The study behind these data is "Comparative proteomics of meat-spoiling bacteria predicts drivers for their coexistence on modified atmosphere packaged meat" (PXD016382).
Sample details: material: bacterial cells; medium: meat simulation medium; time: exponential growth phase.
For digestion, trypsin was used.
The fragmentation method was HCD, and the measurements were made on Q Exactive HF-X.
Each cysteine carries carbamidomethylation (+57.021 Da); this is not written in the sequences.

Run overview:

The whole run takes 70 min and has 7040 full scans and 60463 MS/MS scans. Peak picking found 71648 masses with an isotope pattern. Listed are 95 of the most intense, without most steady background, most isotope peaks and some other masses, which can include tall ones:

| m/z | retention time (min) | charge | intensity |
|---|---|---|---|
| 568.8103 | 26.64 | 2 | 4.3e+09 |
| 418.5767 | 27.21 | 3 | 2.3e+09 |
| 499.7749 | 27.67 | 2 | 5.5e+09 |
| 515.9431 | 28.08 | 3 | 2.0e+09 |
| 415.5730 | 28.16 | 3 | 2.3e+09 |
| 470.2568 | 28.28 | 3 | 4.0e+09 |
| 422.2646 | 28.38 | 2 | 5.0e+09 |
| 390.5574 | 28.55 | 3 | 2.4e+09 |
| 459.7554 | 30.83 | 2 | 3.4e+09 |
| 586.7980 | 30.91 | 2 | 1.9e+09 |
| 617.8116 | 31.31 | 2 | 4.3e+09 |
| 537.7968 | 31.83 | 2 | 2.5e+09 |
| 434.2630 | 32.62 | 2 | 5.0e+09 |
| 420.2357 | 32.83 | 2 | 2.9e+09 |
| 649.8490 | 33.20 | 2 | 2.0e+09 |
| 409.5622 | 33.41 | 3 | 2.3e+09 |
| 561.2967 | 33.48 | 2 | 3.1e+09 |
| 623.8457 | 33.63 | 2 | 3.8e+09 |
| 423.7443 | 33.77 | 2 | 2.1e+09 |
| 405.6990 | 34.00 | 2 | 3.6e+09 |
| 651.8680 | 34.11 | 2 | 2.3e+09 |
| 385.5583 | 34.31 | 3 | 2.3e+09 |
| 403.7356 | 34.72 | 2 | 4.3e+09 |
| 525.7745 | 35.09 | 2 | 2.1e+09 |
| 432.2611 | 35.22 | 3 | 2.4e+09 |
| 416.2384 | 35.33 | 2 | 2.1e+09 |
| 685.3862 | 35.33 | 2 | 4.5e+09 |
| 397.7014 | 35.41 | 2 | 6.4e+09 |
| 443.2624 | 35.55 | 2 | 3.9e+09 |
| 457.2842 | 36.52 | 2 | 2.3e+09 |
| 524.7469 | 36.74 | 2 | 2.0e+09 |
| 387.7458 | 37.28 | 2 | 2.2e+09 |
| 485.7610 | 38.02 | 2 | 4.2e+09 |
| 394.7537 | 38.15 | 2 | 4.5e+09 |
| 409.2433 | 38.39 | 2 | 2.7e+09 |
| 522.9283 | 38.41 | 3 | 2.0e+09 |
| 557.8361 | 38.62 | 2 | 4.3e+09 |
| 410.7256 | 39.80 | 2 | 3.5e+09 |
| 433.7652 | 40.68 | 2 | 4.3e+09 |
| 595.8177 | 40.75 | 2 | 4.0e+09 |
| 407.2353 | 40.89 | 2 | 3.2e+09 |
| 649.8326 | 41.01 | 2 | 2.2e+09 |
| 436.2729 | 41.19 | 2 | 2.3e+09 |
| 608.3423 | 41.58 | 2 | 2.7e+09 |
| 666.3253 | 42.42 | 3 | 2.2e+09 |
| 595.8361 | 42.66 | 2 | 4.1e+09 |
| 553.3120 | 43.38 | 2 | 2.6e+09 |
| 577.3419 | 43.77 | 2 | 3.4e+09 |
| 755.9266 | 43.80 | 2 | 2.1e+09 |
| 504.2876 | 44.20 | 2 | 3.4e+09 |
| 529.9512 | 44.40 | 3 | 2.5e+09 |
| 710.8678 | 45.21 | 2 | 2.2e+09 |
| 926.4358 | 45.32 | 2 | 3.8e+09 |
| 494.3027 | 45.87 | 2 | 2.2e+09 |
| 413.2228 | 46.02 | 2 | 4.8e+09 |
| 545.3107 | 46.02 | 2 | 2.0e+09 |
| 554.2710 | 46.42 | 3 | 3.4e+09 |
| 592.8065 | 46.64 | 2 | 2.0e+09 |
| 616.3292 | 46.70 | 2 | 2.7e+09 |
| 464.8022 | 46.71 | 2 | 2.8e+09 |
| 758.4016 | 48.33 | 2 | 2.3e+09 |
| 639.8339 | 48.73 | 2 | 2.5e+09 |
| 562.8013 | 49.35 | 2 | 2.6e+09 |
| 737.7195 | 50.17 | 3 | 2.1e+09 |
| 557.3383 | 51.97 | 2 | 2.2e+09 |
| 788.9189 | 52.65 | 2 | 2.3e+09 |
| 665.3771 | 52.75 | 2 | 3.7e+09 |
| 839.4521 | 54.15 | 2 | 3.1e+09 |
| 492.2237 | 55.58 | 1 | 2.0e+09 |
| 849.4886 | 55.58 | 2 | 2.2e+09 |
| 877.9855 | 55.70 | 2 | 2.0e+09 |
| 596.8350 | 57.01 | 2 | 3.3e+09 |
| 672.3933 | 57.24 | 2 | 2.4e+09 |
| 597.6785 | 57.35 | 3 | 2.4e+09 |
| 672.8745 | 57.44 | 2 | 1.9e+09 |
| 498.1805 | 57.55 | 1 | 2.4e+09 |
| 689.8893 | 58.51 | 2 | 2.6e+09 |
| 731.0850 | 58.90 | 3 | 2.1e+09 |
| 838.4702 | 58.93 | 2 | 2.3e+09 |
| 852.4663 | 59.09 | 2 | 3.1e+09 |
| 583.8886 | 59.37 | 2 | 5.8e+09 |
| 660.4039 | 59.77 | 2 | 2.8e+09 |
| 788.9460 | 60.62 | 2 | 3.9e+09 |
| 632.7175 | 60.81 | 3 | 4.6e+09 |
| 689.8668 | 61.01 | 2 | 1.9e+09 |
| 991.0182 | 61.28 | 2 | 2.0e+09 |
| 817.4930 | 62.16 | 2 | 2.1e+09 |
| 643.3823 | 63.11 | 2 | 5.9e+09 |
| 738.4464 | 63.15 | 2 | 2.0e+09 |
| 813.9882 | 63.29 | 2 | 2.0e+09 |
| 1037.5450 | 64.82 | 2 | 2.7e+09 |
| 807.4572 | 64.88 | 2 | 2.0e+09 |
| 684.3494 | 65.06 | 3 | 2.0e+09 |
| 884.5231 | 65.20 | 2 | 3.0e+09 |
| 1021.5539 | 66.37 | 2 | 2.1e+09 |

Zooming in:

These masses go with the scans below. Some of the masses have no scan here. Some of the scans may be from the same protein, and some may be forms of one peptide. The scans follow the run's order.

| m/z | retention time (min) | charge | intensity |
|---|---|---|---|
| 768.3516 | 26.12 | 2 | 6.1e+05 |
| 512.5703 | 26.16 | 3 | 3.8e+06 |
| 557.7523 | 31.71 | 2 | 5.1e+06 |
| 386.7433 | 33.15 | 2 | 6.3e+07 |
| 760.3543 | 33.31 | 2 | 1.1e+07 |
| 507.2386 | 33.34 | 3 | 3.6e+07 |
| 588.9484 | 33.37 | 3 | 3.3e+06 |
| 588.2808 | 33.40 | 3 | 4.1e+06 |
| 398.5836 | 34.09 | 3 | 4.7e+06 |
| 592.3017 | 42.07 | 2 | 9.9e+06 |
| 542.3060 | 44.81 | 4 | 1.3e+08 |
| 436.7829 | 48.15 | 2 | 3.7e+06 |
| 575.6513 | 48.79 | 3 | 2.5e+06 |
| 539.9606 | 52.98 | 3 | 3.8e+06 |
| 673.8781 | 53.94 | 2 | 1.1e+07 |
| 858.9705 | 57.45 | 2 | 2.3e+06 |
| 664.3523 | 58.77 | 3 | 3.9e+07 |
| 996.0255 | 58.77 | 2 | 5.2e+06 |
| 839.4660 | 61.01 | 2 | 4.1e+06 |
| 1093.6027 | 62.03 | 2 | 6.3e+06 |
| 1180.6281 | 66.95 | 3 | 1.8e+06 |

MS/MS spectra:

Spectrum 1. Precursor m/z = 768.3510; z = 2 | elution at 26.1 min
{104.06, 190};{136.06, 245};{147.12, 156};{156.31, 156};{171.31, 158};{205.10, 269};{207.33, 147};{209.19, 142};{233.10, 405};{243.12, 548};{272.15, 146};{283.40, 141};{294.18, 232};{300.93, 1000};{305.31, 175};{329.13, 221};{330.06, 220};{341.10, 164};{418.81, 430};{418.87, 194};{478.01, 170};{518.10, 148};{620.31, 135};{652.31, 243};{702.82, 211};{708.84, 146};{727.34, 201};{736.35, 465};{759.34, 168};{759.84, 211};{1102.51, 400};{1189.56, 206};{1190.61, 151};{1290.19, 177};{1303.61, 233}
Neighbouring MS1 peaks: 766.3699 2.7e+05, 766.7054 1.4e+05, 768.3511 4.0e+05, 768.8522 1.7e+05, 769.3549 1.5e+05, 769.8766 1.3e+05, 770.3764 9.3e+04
Shortlist:
- MTNSSTEM[Oxidation]TDKFK | probable, 90%
From: Signal recognition particle receptor FtsY (ftsY, A0A1D2KXM9)
Assignments: 736.35 is prec-CH4SO^2+ | 233.10 is b2 | 1102.51 is y9 | 205.10 is a2 | 294.18 is y2 | 329.13 is b3-H2O | 759.84 is prec-H2O^2+ isotope | 702.82 is y12^2+ | 1189.56 is y10 | 104.06 is imm(M) | 759.34 is prec-H2O^2+ | 147.12 is y1

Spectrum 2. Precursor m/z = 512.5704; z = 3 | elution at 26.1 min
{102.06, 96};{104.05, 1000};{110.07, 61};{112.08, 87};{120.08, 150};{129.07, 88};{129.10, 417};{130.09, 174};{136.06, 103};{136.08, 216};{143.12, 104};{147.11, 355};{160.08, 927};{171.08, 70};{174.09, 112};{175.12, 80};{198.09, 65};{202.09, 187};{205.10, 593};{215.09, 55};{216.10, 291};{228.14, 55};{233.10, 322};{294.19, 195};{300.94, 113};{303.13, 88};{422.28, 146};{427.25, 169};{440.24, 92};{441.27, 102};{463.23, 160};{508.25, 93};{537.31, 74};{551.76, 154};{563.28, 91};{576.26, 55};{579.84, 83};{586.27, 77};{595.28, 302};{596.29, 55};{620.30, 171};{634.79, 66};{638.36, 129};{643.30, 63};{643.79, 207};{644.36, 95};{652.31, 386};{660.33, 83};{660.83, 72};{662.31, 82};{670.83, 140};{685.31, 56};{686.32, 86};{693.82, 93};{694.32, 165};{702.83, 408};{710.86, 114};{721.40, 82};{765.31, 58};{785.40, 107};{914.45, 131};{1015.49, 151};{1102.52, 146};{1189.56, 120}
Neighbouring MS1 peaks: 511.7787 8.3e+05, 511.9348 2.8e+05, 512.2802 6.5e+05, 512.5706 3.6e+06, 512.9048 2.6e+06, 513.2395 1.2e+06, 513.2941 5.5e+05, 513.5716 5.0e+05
The same neutral mass as scan 1, at another charge and at about the same time. The peaks in common include that scan's b2, y1, y2, y9, y10 and y12^2+.
Shortlist:
- MTNSSTEM[Oxidation]TDKFK | confident, 99%
From: Signal recognition particle receptor FtsY (ftsY, A0A1D2KXM9)
Assignments: 104.05 is imm(M) | 205.10 is a2 | 129.10 is y1-H2O | 702.83 is y12^2+ | 652.31 is y11^2+ | 147.11 is y1 | 233.10 is b2 | 595.28 is y10^2+ | 216.10 is TN internal | 643.79 is y11-NH3^2+ | 294.19 is y2 | 202.09 is NS internal | 130.09 is y1-NH3 | 620.30 is y11-CH4SO^2+ | 694.32 is y12-NH3^2+ | 551.76 is y9^2+ | 1015.49 is y8 | 120.08 is imm(F) | 1102.52 is y9 | 422.28 is y3 | 670.83 is y12-CH4SO^2+ | 914.45 is y7 | 638.36 is y5 | 1189.56 is y10 | 174.09 is NS-CO internal | 785.40 is y6 | 102.06 is imm(E) | 693.82 is y12-H2O^2+ | 508.25 is y8^2+ | 563.28 is y10-CH4SO^2+ | 303.13 is TNS internal | 721.40 is y6-CH4SO | 586.27 is y10-H2O^2+ | 537.31 is y4 | 198.09 is TN-H2O internal | 643.30 is y11-H2O^2+ | 215.09 is b2-H2O

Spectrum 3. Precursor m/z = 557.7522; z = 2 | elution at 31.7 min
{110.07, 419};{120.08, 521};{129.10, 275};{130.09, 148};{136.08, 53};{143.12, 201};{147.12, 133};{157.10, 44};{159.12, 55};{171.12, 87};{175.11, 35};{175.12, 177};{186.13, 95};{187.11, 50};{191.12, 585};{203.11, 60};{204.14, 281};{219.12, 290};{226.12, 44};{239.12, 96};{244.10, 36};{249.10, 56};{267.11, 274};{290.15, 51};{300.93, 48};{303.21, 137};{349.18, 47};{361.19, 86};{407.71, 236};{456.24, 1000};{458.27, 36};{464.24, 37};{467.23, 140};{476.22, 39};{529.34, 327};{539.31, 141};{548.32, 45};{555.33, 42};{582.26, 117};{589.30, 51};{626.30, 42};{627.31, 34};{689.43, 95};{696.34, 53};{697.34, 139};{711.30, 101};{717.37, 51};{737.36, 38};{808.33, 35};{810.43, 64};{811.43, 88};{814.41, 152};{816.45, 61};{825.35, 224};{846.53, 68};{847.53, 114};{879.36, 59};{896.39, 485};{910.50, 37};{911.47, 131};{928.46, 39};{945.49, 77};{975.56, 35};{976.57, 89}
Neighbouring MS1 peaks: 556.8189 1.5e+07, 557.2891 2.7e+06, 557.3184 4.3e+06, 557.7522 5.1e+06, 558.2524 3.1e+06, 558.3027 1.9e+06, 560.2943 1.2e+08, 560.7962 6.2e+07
Shortlist:
- AFANEDYER | confident, 99%
From: ABC transporter ATP-binding protein (CNY62_00420, A0A1D2KUJ4)
Assignments: 191.12 is a2 | 120.08 is imm(F) | 896.39 is y7 | 219.12 is b2 | 825.35 is y6 | 175.12 is y1 | 467.23 is y3 | 582.26 is y4 | 711.30 is y5 | 879.36 is y7-NH3 | 136.08 is imm(Y) | 290.15 is b3 | 808.33 is y6-NH3

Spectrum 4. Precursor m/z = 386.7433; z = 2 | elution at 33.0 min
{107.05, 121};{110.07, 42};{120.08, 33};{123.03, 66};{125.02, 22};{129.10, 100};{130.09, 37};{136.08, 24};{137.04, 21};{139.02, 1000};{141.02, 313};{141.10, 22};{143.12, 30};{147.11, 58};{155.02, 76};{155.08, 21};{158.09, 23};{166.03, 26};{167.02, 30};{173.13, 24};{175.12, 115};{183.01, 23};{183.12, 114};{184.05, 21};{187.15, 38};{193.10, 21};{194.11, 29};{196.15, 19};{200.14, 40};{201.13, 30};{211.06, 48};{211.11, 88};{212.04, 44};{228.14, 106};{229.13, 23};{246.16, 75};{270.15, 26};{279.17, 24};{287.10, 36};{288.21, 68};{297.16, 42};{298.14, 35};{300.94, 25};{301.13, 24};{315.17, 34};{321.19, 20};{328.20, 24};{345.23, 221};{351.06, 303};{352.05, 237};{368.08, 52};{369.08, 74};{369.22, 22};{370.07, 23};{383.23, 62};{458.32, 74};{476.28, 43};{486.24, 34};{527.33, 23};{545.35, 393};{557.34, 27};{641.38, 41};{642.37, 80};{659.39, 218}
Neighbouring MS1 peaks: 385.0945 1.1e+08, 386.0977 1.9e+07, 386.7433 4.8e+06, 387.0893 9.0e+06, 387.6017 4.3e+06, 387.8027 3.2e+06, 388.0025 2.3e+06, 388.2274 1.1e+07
Shortlist:
- LNSLVAR | confident, 99%
From: Signal recognition particle receptor FtsY (ftsY, A0A1D2KXM9)
Assignments: 545.35 is y5 | 345.23 is y3 | 659.39 is y6 | 175.12 is y1 | 228.14 is b2 | 211.11 is b2-NH3 | 642.37 is y6-NH3 | 246.16 is y2 | 458.32 is y4 | 297.16 is b3-H2O | 641.38 is y6-H2O | 200.14 is a2 | 298.14 is b3-NH3 | 315.17 is b3 | 328.20 is y3-NH3 | 527.33 is y5-H2O | 158.09 is y1-NH3 | 229.13 is y2-NH3 | 321.19 is y6-H2O^2+

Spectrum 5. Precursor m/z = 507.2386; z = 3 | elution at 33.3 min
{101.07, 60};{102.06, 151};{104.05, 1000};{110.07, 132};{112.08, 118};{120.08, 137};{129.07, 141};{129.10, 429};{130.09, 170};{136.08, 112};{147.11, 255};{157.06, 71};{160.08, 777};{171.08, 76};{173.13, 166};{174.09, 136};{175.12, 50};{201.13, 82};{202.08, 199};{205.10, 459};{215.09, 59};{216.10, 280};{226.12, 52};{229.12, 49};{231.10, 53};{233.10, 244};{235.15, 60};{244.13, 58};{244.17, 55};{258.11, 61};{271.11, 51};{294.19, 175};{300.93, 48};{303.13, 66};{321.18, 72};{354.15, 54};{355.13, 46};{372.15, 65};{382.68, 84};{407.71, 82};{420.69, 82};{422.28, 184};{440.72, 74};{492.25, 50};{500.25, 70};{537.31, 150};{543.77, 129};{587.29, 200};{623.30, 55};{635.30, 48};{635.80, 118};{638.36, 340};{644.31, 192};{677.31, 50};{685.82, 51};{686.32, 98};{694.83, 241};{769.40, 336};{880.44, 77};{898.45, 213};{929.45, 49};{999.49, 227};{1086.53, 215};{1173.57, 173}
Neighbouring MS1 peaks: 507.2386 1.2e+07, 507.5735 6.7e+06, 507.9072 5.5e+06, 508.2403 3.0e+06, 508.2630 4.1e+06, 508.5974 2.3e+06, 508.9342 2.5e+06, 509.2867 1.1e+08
Compared with scan 1, this peptide measures about 15.99 Da lighter. The peaks in common include scan 1's b2, y1 and y2. Moved by the same mass, divided by the ion's charge: that scan's y9 to 1086.53, y10 to 1173.57, y12^2+ to 694.83.
Shortlist:
- MTNSSTEMTDKFK | confident, 99%
From: Signal recognition particle receptor FtsY (ftsY, A0A1D2KXM9)
Assignments: 104.05 is imm(M) | 205.10 is a2 | 129.10 is y1-H2O | 638.36 is y5 | 769.40 is y6 | 216.10 is TN internal | 147.11 is y1 | 233.10 is b2 | 694.83 is y12^2+ | 999.49 is y8 | 1086.53 is y9 | 898.45 is y7 | 587.29 is y10^2+ | 202.08 is NS internal | 644.31 is y11^2+ | 422.28 is y3 | 294.19 is y2 | 1173.57 is y10 | 130.09 is y1-NH3 | 102.06 is imm(E) | 537.31 is y4 | 120.08 is imm(F) | 174.09 is NS-CO internal | 543.77 is y9^2+ | 635.80 is y11-NH3^2+ | 686.32 is y12-NH3^2+ | 880.44 is y7-H2O | 440.72 is y7-H2O^2+ | 500.25 is y8^2+ | 303.13 is TNS internal | 215.09 is b2-H2O | 244.13 is DK internal | 231.10 is TE internal | 685.82 is y12-H2O^2+ | 492.25 is TDKF internal | 635.30 is y11-H2O^2+

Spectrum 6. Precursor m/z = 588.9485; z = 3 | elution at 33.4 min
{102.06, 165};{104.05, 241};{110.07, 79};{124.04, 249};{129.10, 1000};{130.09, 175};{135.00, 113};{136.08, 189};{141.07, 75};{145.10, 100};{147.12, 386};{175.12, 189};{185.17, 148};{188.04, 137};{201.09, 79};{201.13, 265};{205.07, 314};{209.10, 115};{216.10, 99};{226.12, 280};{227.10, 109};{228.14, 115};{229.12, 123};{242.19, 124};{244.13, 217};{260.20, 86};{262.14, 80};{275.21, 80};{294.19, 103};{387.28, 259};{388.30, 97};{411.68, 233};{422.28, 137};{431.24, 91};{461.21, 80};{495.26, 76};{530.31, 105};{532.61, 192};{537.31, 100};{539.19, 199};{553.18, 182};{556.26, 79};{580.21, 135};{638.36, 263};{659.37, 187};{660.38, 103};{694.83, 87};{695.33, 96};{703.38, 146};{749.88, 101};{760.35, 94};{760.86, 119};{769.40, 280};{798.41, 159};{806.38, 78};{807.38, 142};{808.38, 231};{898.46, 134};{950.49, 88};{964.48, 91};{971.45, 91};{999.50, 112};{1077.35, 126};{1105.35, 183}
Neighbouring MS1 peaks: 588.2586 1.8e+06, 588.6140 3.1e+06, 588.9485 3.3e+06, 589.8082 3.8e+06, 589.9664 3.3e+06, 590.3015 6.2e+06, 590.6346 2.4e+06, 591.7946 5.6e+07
Shortlist:
- DKMTNSSTEMTDKFK with an M+2 precursor | confident, 99%
From: Signal recognition particle receptor FtsY (ftsY, A0A1D2KXM9)
Assignments: 129.10 is y1-H2O | 147.12 is y1 | 769.40 is y6 | 226.12 is b2-H2O | 638.36 is y5 | 104.05 is imm(M) | 244.13 is b2 | 130.09 is y1-NH3 | 102.06 is imm(E) | 422.28 is y3 | 999.50 is y8 | 227.10 is b2-NH3 | 294.19 is y2 | 537.31 is y4 | 695.33 is y12^2+ isotope | 694.83 is y12^2+

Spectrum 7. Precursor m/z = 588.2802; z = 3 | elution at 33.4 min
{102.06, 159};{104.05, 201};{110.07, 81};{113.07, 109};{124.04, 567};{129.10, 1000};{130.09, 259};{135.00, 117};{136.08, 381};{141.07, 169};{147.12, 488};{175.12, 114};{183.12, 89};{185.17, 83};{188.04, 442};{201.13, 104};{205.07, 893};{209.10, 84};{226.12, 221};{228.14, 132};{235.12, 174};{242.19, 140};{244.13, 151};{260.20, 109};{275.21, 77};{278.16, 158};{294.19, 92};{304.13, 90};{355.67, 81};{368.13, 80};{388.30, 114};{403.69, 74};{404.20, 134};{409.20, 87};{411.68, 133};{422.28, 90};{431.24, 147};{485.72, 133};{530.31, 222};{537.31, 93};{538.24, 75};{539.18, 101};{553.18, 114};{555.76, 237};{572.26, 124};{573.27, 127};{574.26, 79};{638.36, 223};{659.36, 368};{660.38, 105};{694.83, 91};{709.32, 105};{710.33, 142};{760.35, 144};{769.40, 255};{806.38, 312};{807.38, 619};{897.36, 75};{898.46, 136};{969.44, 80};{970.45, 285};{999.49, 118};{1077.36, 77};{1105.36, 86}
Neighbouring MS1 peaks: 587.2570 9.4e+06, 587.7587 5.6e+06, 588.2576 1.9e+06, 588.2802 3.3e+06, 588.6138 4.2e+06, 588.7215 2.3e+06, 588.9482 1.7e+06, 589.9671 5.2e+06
Relative to scan 5, the neutral mass is about 243.12 Da heavier. Recurring here: that scan's y1, y2, y3, y4, y5, y6, y8 and y12^2+.
Shortlist:
- DKMTNSSTEMTDKFK | confident, 99%
From: Signal recognition particle receptor FtsY (ftsY, A0A1D2KXM9)
Assignments: 129.10 is y1-H2O | 147.12 is y1 | 130.09 is y1-NH3 | 769.40 is y6 | 638.36 is y5 | 226.12 is b2-H2O | 104.05 is imm(M) | 102.06 is imm(E) | 244.13 is b2 | 760.35 is y13^2+ | 999.49 is y8 | 537.31 is y4 | 294.19 is y2 | 694.83 is y12^2+ | 422.28 is y3
Probable co-eluting peptide: GM[Oxidation]YPHYMMK [z=2] - 205.07 is b2 | 278.16 is y2 | 368.13 is b3 | 409.20 is y3 | 572.26 is y4 | 709.32 is y5 | 806.38 is y6 | 969.44 is y7

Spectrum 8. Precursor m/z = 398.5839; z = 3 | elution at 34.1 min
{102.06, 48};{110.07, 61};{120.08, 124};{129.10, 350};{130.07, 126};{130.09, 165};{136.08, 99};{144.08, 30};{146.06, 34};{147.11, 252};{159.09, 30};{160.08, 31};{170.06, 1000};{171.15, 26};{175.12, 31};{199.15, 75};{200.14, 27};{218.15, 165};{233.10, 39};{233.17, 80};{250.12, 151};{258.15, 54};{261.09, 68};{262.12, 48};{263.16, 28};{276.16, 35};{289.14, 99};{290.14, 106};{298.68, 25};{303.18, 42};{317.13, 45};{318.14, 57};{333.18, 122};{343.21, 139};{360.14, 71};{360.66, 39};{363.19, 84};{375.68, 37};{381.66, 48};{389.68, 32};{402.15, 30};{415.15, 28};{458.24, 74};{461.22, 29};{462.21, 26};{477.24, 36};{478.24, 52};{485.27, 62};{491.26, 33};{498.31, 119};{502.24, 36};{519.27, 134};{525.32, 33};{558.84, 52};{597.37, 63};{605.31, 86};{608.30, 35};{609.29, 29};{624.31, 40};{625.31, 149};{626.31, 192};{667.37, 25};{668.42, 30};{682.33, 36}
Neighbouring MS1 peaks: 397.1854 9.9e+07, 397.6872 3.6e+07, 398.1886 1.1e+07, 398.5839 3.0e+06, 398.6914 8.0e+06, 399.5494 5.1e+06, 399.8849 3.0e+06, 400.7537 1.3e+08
Shortlist:
- RIIDVAHQIK with an M+1 precursor | possible, 50%
From: Rrf2 family transcriptional regulator (CNY62_03585, A0A1D2LJY5), if the peptide is right
Assignments: 129.10 is y1-H2O | 147.11 is y1 | 130.09 is y1-NH3 | 498.31 is b4 | 597.37 is b5 | 110.07 is imm(H) | 525.32 is y4 | 668.42 is b6 | 263.16 is y4^2+ | 298.68 is y5^2+

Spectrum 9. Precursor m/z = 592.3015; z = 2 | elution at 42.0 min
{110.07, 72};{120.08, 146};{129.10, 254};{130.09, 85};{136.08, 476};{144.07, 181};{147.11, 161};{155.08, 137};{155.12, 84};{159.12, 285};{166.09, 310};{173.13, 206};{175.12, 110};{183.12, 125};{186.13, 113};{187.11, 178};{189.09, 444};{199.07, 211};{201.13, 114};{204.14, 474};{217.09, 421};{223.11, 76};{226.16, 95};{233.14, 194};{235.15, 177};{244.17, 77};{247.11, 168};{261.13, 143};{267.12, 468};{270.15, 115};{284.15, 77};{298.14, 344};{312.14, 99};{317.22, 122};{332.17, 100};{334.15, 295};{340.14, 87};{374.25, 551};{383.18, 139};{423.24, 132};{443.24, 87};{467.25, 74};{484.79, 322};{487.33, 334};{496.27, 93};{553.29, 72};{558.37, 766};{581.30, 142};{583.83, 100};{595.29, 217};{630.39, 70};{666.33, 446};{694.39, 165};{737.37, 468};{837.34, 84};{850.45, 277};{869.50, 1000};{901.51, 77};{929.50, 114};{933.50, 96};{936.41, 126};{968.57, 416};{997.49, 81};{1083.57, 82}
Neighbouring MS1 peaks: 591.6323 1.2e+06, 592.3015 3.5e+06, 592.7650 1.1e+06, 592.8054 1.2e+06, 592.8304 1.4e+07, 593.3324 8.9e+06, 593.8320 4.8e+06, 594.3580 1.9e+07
Shortlist:
- SVM[Oxidation]LAAGDTFR | confident, 99%
From: Signal recognition particle receptor FtsY (ftsY, A0A1D2KXM9)
Assignments: 737.37 is y7 | 666.33 is y6 | 334.15 is b3 | 159.12 is a2 | 850.45 is y8 | 595.29 is y5 | 187.11 is b2 | 120.08 is imm(F) | 423.24 is y3 | 270.15 is b3-CH4SO | 175.12 is y1 | 332.17 is M[Oxidation]LA internal | 933.50 is y9-CH4SO | 997.49 is y9

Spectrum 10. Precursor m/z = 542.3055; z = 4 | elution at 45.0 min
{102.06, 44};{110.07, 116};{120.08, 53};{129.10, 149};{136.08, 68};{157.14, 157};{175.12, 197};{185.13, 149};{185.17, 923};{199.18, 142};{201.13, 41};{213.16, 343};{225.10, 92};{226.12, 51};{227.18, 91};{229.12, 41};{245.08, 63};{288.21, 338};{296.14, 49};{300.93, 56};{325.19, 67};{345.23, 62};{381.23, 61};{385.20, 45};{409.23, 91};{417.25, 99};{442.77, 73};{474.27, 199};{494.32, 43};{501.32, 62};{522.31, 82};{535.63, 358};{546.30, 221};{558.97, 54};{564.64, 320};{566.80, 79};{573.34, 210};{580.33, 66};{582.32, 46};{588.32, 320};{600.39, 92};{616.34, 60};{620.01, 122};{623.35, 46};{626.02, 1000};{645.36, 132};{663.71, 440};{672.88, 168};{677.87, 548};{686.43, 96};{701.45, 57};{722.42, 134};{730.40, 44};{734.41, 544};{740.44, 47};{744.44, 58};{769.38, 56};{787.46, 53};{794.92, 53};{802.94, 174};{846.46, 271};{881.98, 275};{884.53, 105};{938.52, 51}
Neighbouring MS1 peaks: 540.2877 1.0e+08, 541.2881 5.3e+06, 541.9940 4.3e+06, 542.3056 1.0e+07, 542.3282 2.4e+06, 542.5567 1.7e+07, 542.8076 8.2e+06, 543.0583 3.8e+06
Shortlist: not identified

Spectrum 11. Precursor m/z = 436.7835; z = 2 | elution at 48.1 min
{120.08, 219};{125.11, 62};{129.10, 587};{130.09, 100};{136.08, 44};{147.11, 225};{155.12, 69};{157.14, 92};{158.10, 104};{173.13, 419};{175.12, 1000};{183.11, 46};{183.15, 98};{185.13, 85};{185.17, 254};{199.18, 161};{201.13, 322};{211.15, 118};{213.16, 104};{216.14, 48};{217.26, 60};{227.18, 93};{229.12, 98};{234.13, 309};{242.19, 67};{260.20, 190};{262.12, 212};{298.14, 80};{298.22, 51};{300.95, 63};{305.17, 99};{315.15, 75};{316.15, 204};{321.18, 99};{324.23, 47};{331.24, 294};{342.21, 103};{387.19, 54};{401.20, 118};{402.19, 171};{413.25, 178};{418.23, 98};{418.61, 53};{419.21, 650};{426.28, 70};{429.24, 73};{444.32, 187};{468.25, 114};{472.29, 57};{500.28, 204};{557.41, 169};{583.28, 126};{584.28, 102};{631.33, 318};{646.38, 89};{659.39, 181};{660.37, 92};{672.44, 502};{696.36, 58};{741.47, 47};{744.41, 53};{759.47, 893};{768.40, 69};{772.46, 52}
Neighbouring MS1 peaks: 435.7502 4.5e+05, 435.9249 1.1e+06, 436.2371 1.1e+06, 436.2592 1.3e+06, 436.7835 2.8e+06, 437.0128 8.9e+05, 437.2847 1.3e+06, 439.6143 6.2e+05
Shortlist:
- LSDIIALK | confident, 99%
From: Uncharacterized protein (CNY62_03350, A0A1D2L2K5)
Assignments: 759.47 is y7 | 129.10 is y1-H2O | 672.44 is y6 | 173.13 is a2 | 201.13 is b2 | 331.24 is y3 | 147.11 is y1 | 316.15 is b3 | 260.20 is y2 | 444.32 is y4 | 413.25 is DIIA internal | 557.41 is y5 | 342.21 is DII internal | 130.09 is y1-NH3 | 298.14 is b3-H2O | 429.24 is b4 | 242.19 is y2-H2O | 298.22 is IIA internal | 183.11 is b2-H2O

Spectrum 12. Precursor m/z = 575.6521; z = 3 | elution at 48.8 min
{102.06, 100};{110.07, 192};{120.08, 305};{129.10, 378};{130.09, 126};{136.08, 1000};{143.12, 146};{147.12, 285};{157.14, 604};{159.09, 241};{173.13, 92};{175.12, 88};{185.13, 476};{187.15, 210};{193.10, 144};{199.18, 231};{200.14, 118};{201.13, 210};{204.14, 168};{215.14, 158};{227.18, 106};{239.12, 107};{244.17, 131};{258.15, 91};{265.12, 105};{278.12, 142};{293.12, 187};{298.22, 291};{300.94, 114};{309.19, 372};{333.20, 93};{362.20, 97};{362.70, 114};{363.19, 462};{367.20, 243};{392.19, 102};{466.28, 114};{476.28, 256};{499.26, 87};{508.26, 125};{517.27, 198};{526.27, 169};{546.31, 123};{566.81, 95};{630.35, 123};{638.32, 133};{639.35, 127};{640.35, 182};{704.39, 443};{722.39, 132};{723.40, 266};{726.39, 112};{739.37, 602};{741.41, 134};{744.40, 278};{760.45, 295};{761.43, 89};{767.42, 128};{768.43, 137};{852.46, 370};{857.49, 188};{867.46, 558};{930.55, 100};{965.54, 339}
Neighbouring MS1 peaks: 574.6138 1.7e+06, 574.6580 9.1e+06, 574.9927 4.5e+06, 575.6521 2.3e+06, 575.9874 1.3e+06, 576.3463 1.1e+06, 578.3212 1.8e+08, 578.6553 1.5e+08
Shortlist:
- NIKETSALYEVISEK with an M+1 precursor | probable, 90%
From: Signal recognition particle receptor FtsY (ftsY, A0A1D2KXM9)
Assignments: 136.08 is imm(Y) | 867.46 is y7 | 363.19 is y3 | 704.39 is y6 | 129.10 is y1-H2O | 147.12 is y1 | 744.40 is b7 | 476.28 is y4 | 857.49 is b8 | 130.09 is y1-NH3 | 200.14 is a2 | 726.39 is b7-H2O | 392.19 is YEV internal | 102.06 is imm(E) | 258.15 is y2-H2O

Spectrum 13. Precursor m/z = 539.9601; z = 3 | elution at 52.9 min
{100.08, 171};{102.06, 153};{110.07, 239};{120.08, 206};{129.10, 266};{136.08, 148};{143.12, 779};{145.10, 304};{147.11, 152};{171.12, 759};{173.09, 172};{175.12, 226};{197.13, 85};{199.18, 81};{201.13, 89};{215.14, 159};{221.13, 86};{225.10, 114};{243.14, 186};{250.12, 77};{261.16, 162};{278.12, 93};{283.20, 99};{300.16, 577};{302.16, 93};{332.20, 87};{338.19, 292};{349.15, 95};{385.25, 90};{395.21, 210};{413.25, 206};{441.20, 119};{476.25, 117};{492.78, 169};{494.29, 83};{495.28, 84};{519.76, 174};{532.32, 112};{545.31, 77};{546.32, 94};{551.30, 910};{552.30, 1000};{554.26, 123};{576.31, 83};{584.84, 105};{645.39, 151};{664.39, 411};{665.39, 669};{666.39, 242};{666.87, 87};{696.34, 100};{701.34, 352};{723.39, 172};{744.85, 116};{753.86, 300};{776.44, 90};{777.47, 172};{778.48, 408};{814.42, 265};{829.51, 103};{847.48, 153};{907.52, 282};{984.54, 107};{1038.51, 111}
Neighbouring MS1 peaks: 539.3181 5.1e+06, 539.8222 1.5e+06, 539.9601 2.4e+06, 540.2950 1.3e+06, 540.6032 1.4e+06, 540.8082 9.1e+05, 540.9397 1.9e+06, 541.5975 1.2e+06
Shortlist:
- ATNYALHAMLSLANK | confident, 99%
From: Rrf2 family transcriptional regulator (CNY62_03585, A0A1D2LJY5)
Assignments: 145.10 is a2 | 129.10 is y1-H2O | 110.07 is imm(H) | 723.39 is y13^2+ | 173.09 is b2 | 492.78 is y9^2+ | 261.16 is y2 | 847.48 is y8 | 147.11 is y1 | 136.08 is imm(Y) | 532.32 is y5 | 984.54 is y9 | 584.84 is y11^2+ | 776.44 is y7 | 332.20 is y3
Probable co-eluting peptide: GLELIGVGYR [z=2] - 171.12 is b2 | 175.12 is y1 | 300.16 is b3 | 338.19 is y2 | 395.21 is y3 | 413.25 is b4 | 551.30 is y5 | 664.39 is y6 | 777.47 is y7

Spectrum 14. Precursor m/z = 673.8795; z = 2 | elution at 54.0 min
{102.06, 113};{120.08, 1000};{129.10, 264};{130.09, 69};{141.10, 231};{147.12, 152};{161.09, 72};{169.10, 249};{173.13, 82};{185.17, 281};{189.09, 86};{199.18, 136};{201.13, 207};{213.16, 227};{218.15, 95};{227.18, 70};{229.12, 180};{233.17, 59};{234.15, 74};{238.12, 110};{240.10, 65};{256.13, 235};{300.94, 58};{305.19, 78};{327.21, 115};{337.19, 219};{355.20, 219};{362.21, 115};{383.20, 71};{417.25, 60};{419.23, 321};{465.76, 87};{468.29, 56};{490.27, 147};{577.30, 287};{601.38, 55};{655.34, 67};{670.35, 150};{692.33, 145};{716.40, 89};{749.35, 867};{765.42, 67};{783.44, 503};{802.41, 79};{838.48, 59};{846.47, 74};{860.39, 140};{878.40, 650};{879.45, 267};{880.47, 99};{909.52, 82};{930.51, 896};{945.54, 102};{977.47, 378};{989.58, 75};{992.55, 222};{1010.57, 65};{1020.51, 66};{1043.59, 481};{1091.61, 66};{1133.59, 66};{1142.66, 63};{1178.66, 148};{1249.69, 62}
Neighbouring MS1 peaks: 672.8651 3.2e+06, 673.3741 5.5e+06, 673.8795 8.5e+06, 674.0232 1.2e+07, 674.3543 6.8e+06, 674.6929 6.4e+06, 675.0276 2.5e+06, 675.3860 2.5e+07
Shortlist:
- PASVIYDALQAAK | confident, 99%
From: Signal recognition particle receptor FtsY (ftsY, A0A1D2KXM9)
Assignments: 930.51 is b9 | 129.10 is y1-H2O | 169.10 is b2 | 256.13 is b3 | 141.10 is a2 | 992.55 is y9 | 337.19 is b4-H2O | 355.20 is b4 | 201.13 is y2-NH3 | 147.12 is y1 | 1178.66 is y11 | 327.21 is a4 | 238.12 is b3-H2O | 218.15 is y2 | 716.40 is y7 | 130.09 is y1-NH3 | 1249.69 is y12 | 417.25 is y4 | 468.29 is b5 | 601.38 is y6

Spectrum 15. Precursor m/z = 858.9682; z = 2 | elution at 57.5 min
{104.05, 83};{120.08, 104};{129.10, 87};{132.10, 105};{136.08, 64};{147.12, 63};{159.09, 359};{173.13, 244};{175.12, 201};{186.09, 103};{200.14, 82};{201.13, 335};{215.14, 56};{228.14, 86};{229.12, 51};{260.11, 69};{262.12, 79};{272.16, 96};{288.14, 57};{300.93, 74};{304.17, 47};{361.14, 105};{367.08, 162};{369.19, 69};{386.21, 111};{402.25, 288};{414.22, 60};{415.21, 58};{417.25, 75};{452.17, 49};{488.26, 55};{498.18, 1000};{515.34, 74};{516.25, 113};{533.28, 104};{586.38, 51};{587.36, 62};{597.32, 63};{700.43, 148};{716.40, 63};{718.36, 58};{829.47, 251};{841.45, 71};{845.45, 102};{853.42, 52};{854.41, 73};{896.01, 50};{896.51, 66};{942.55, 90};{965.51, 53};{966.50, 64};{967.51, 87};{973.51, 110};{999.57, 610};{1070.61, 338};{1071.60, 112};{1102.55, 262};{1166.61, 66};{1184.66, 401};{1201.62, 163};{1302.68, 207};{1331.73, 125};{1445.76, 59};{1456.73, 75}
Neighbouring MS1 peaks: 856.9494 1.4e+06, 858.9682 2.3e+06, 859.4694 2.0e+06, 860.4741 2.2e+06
Shortlist:
- SLANFNAGLENAIGGIR | confident, 99%
From: ABC transporter ATP-binding protein (CNY62_00420, A0A1D2KUJ4)
Assignments: 999.57 is y10 | 1184.66 is y12 | 1070.61 is y11 | 201.13 is b2 | 402.25 is y4 | 829.47 is y8 | 173.13 is a2 | 175.12 is y1 | 1331.73 is y13 | 516.25 is b5-NH3 | 386.21 is b4 | 120.08 is imm(F) | 533.28 is b5 | 186.09 is AN internal | 272.16 is b3 | 942.55 is y9 | 228.14 is IGG internal | 262.12 is NF internal | 515.34 is y5 | 1445.76 is y14 | 718.36 is b7 | 586.38 is y6

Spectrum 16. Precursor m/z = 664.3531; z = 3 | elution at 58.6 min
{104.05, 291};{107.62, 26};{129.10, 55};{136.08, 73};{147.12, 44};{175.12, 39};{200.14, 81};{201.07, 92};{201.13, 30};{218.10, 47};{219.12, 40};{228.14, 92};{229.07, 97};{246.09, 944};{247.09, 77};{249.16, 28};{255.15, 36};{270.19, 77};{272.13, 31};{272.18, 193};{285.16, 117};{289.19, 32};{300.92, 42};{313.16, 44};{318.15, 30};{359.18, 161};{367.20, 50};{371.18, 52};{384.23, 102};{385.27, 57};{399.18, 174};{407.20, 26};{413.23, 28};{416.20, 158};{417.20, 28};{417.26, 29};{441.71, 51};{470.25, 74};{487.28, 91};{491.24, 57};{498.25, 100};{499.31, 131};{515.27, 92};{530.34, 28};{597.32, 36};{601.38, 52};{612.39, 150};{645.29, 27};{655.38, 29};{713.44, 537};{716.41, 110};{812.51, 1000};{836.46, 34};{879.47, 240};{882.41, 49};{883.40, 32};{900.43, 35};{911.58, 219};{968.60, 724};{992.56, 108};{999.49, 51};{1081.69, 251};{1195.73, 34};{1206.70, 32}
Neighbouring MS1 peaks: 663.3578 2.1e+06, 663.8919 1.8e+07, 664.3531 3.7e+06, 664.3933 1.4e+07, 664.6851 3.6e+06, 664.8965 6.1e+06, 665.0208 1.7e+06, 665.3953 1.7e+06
Against scan 14, this peptide measures about 644.29 Da heavier. Shared peaks include that scan's y1, y4, y6, y7 and y9. Shifted by that mass: scan 14's b3 to 900.43 (b9 here), b4 to 999.49 (b10 here).
Shortlist:
- QKEGSDPASVIYDALQAAK | probable, 90%
From: Signal recognition particle receptor FtsY (ftsY, A0A1D2KXM9)
Assignments: 879.47 is y8 | 716.41 is y7 | 992.56 is y9 | 200.14 is y2-H2O | 136.08 is imm(Y) | 491.24 is b10-H2O^2+ | 129.10 is y1-H2O | 601.38 is y6 | 441.71 is b9-H2O^2+ | 999.49 is b10 | 882.41 is b9-H2O | 147.12 is y1 | 900.43 is b9 | 289.19 is y3 | 883.40 is b9-NH3 | 201.13 is y2-NH3 | 417.26 is y4 | 530.34 is y5 | 645.29 is b6 | 407.20 is b8^2+
Probable co-eluting peptide: MNLGVVTLNLPR [z=2] - 175.12 is y1 | 246.09 is b2 | 272.18 is y2 | 359.18 is b3 | 416.20 is b4 | 515.27 is b5 | 612.39 is y5 | 713.44 is y6 | 812.51 is y7 | 911.58 is y8 | 968.60 is y9 | 1081.69 is y10 | 1195.73 is y11

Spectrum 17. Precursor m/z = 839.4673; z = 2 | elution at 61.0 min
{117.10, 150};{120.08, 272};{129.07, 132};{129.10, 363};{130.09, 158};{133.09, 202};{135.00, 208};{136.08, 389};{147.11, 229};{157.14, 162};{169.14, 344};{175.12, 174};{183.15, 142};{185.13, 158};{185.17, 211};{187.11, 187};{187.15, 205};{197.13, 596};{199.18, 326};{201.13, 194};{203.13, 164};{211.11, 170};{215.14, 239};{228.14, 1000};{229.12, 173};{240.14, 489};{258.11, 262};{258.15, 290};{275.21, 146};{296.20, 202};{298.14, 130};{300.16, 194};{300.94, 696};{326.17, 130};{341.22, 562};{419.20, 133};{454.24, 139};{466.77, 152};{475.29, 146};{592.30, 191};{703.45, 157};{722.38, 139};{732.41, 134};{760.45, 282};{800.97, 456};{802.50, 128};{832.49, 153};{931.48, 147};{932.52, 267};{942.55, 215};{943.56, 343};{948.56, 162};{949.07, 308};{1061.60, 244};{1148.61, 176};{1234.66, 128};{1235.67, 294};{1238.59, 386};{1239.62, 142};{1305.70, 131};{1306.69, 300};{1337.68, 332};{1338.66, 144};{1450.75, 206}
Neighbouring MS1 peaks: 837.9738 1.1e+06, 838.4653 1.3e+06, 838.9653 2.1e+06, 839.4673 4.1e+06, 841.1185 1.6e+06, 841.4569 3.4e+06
Shortlist: no reliable match

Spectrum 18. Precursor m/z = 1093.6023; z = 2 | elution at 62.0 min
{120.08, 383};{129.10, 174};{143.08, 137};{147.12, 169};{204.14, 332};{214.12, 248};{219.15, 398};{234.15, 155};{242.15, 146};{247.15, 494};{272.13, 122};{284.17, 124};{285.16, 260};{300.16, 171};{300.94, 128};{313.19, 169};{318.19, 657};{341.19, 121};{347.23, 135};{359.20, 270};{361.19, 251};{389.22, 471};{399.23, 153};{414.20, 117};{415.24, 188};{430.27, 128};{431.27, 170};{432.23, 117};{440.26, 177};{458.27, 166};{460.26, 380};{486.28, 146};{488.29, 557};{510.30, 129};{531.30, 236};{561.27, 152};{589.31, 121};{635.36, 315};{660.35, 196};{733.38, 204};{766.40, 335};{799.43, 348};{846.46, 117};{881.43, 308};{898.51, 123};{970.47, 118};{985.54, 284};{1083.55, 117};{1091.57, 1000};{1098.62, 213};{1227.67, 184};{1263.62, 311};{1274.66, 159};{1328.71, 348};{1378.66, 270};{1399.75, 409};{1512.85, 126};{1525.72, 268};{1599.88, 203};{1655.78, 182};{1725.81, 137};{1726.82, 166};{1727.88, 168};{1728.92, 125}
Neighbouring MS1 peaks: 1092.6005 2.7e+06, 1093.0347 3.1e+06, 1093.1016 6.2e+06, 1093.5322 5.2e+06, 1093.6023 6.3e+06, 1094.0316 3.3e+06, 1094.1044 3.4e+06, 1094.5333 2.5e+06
Shortlist:
- TSIGVQSLATELSVSTTYLSK with an M+1 precursor | probable, 90%
- TSIGVQ[Deamidated]SLATELSVSTTYLSK | unlikely, 5%
A deamidated peptide is hard to tell from a heavier isotope of the unmodified one.
From: Rrf2 family transcriptional regulator (CNY62_03585, A0A1D2LJY5)
Assignments (best match): 1399.75 is y13 | 799.43 is y7 | 1328.71 is y12 | 985.54 is y9 | 359.20 is b4 | 285.16 is GVQ internal | 1098.62 is y10 | 1599.88 is y15 | 1227.67 is y11 | 440.26 is b5-H2O | 129.10 is y1-H2O | 147.12 is y1 | 458.27 is b5 | 234.15 is y2 | 347.23 is y3 | 510.30 is y4 | 430.27 is a5 | 1512.85 is y14 | 284.17 is b3-H2O | 898.51 is y8 | 341.19 is b4-H2O

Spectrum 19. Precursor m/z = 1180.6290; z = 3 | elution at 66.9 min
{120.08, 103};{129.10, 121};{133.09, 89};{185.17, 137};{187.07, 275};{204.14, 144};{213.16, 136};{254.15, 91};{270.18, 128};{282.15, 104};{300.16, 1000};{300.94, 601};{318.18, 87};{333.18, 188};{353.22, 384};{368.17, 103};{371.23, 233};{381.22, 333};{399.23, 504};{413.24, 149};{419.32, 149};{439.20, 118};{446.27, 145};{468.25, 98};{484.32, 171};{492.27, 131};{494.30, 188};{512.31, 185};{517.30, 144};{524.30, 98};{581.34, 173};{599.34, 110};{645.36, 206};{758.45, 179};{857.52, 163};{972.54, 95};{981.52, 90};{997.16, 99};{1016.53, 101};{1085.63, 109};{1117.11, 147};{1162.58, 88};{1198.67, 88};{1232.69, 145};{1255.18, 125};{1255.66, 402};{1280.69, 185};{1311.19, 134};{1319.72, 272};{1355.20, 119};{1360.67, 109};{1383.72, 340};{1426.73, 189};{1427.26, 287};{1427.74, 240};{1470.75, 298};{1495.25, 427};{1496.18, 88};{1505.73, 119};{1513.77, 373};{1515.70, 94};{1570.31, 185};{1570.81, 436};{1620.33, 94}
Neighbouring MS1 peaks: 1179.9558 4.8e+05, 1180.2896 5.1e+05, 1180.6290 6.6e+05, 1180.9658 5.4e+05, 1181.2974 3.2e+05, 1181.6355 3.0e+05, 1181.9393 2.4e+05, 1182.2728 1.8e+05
Shortlist:
- EGLVLSSSGAQGGYSLAANKN[Deamidated]DVSFLDVIQAIEGK with an M+1 precursor | possible, 50%
- EGLVLSSSGAQGGYSLAAN[Deamidated]KNDVSFLDVIQAIEGK with an M+1 precursor | possible, 40%
From: Rrf2 family transcriptional regulator (CNY62_03585, A0A1D2LJY5)
Assignments (best match): 300.16 is b3 | 399.23 is b4 | 1570.81 is y31^2+ | 1255.66 is y24^2+ | 1383.72 is y27^2+ | 381.22 is b4-H2O | 1470.75 is y29^2+ | 187.07 is b2 | 1319.72 is y12 | 371.23 is a4 | 645.36 is y6 | 333.18 is y3 | 494.30 is b5-H2O | 512.31 is b5 | 758.45 is y7 | 581.34 is b6-H2O | 484.32 is a5 | 857.52 is y8 | 1117.11 is y21^2+ | 1232.69 is y11 | 446.27 is y4 | 517.30 is y5 | 204.14 is y2 | 185.17 is LV-CO internal | 213.16 is LV internal | 1311.19 is y25-NH3^2+ | 270.18 is GLV internal | 129.10 is y1-H2O | 1505.73 is y30-NH3^2+ | 1355.20 is y26^2+ | 599.34 is b6 | 1085.63 is y10 | 282.15 is b3-H2O | 120.08 is imm(F) | 972.54 is y9 | 1620.33 is y32^2+ | 981.52 is y18^2+

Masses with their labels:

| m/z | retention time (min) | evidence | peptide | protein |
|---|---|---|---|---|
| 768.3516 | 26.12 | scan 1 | MTNSSTEM[Oxidation]TDKFK | ftsY |
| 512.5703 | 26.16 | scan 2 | MTNSSTEM[Oxidation]TDKFK | ftsY |
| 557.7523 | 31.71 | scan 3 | AFANEDYER | ABC transporter ATP-binding protein (A0A1D2KUJ4) |
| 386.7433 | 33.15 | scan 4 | LNSLVAR | ftsY |
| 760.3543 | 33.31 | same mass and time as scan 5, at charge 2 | MTNSSTEMTDKFK | ftsY |
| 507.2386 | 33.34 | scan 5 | MTNSSTEMTDKFK | ftsY |
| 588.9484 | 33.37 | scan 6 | DKMTNSSTEMTDKFK with an M+2 precursor | ftsY |
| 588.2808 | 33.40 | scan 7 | DKMTNSSTEMTDKFK | ftsY |
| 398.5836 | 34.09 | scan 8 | RIIDVAHQIK with an M+1 precursor (only a guess) | Rrf2 family transcriptional regulator (A0A1D2LJY5), if the peptide is right |
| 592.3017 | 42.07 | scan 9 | SVM[Oxidation]LAAGDTFR | ftsY |
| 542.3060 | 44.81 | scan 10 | unassigned | - |
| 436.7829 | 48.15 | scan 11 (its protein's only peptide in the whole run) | LSDIIALK | Uncharacterized protein (A0A1D2L2K5) (rests on one peptide) |
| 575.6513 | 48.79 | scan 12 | NIKETSALYEVISEK with an M+1 precursor | ftsY |
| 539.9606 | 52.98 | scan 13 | ATNYALHAMLSLANK | Rrf2 family transcriptional regulator (A0A1D2LJY5) |
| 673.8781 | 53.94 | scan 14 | PASVIYDALQAAK | ftsY |
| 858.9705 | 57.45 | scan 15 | SLANFNAGLENAIGGIR | ABC transporter ATP-binding protein (A0A1D2KUJ4) |
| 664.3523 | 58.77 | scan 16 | QKEGSDPASVIYDALQAAK | ftsY |
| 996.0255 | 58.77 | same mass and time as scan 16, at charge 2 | QKEGSDPASVIYDALQAAK | ftsY |
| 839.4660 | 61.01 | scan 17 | unassigned | - |
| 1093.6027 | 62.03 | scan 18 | TSIGVQSLATELSVSTTYLSK with an M+1 precursor | Rrf2 family transcriptional regulator (A0A1D2LJY5) |
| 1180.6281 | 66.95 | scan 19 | EGLVLSSSGAQGGYSLAANKN[Deamidated]DVSFLDVIQAIEGK with an M+1 precursor (uncertain) | Rrf2 family transcriptional regulator (A0A1D2LJY5) |

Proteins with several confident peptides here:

- Scans 1, 2, 4, 5, 6, 7, 9, 12, 14 and 16: 7 peptides of Signal recognition particle receptor FtsY (ftsY, A0A1D2KXM9). These scans cover residues 9-23, 37-43, 84-98, 150-160 and 181-199 of its 330 residues.
- Scans 3 and 15: 2 peptides of ABC transporter ATP-binding protein (CNY62_00420, A0A1D2KUJ4). These scans cover residues 188-204 and 208-216 of its 571 residues.
- Scans 13, 18 and 19: 3 peptides of Rrf2 family transcriptional regulator (CNY62_03585, A0A1D2LJY5). These scans cover residues 6-20, 24-44 and 52-86 of its 130 residues. Scan 8 may belong here too.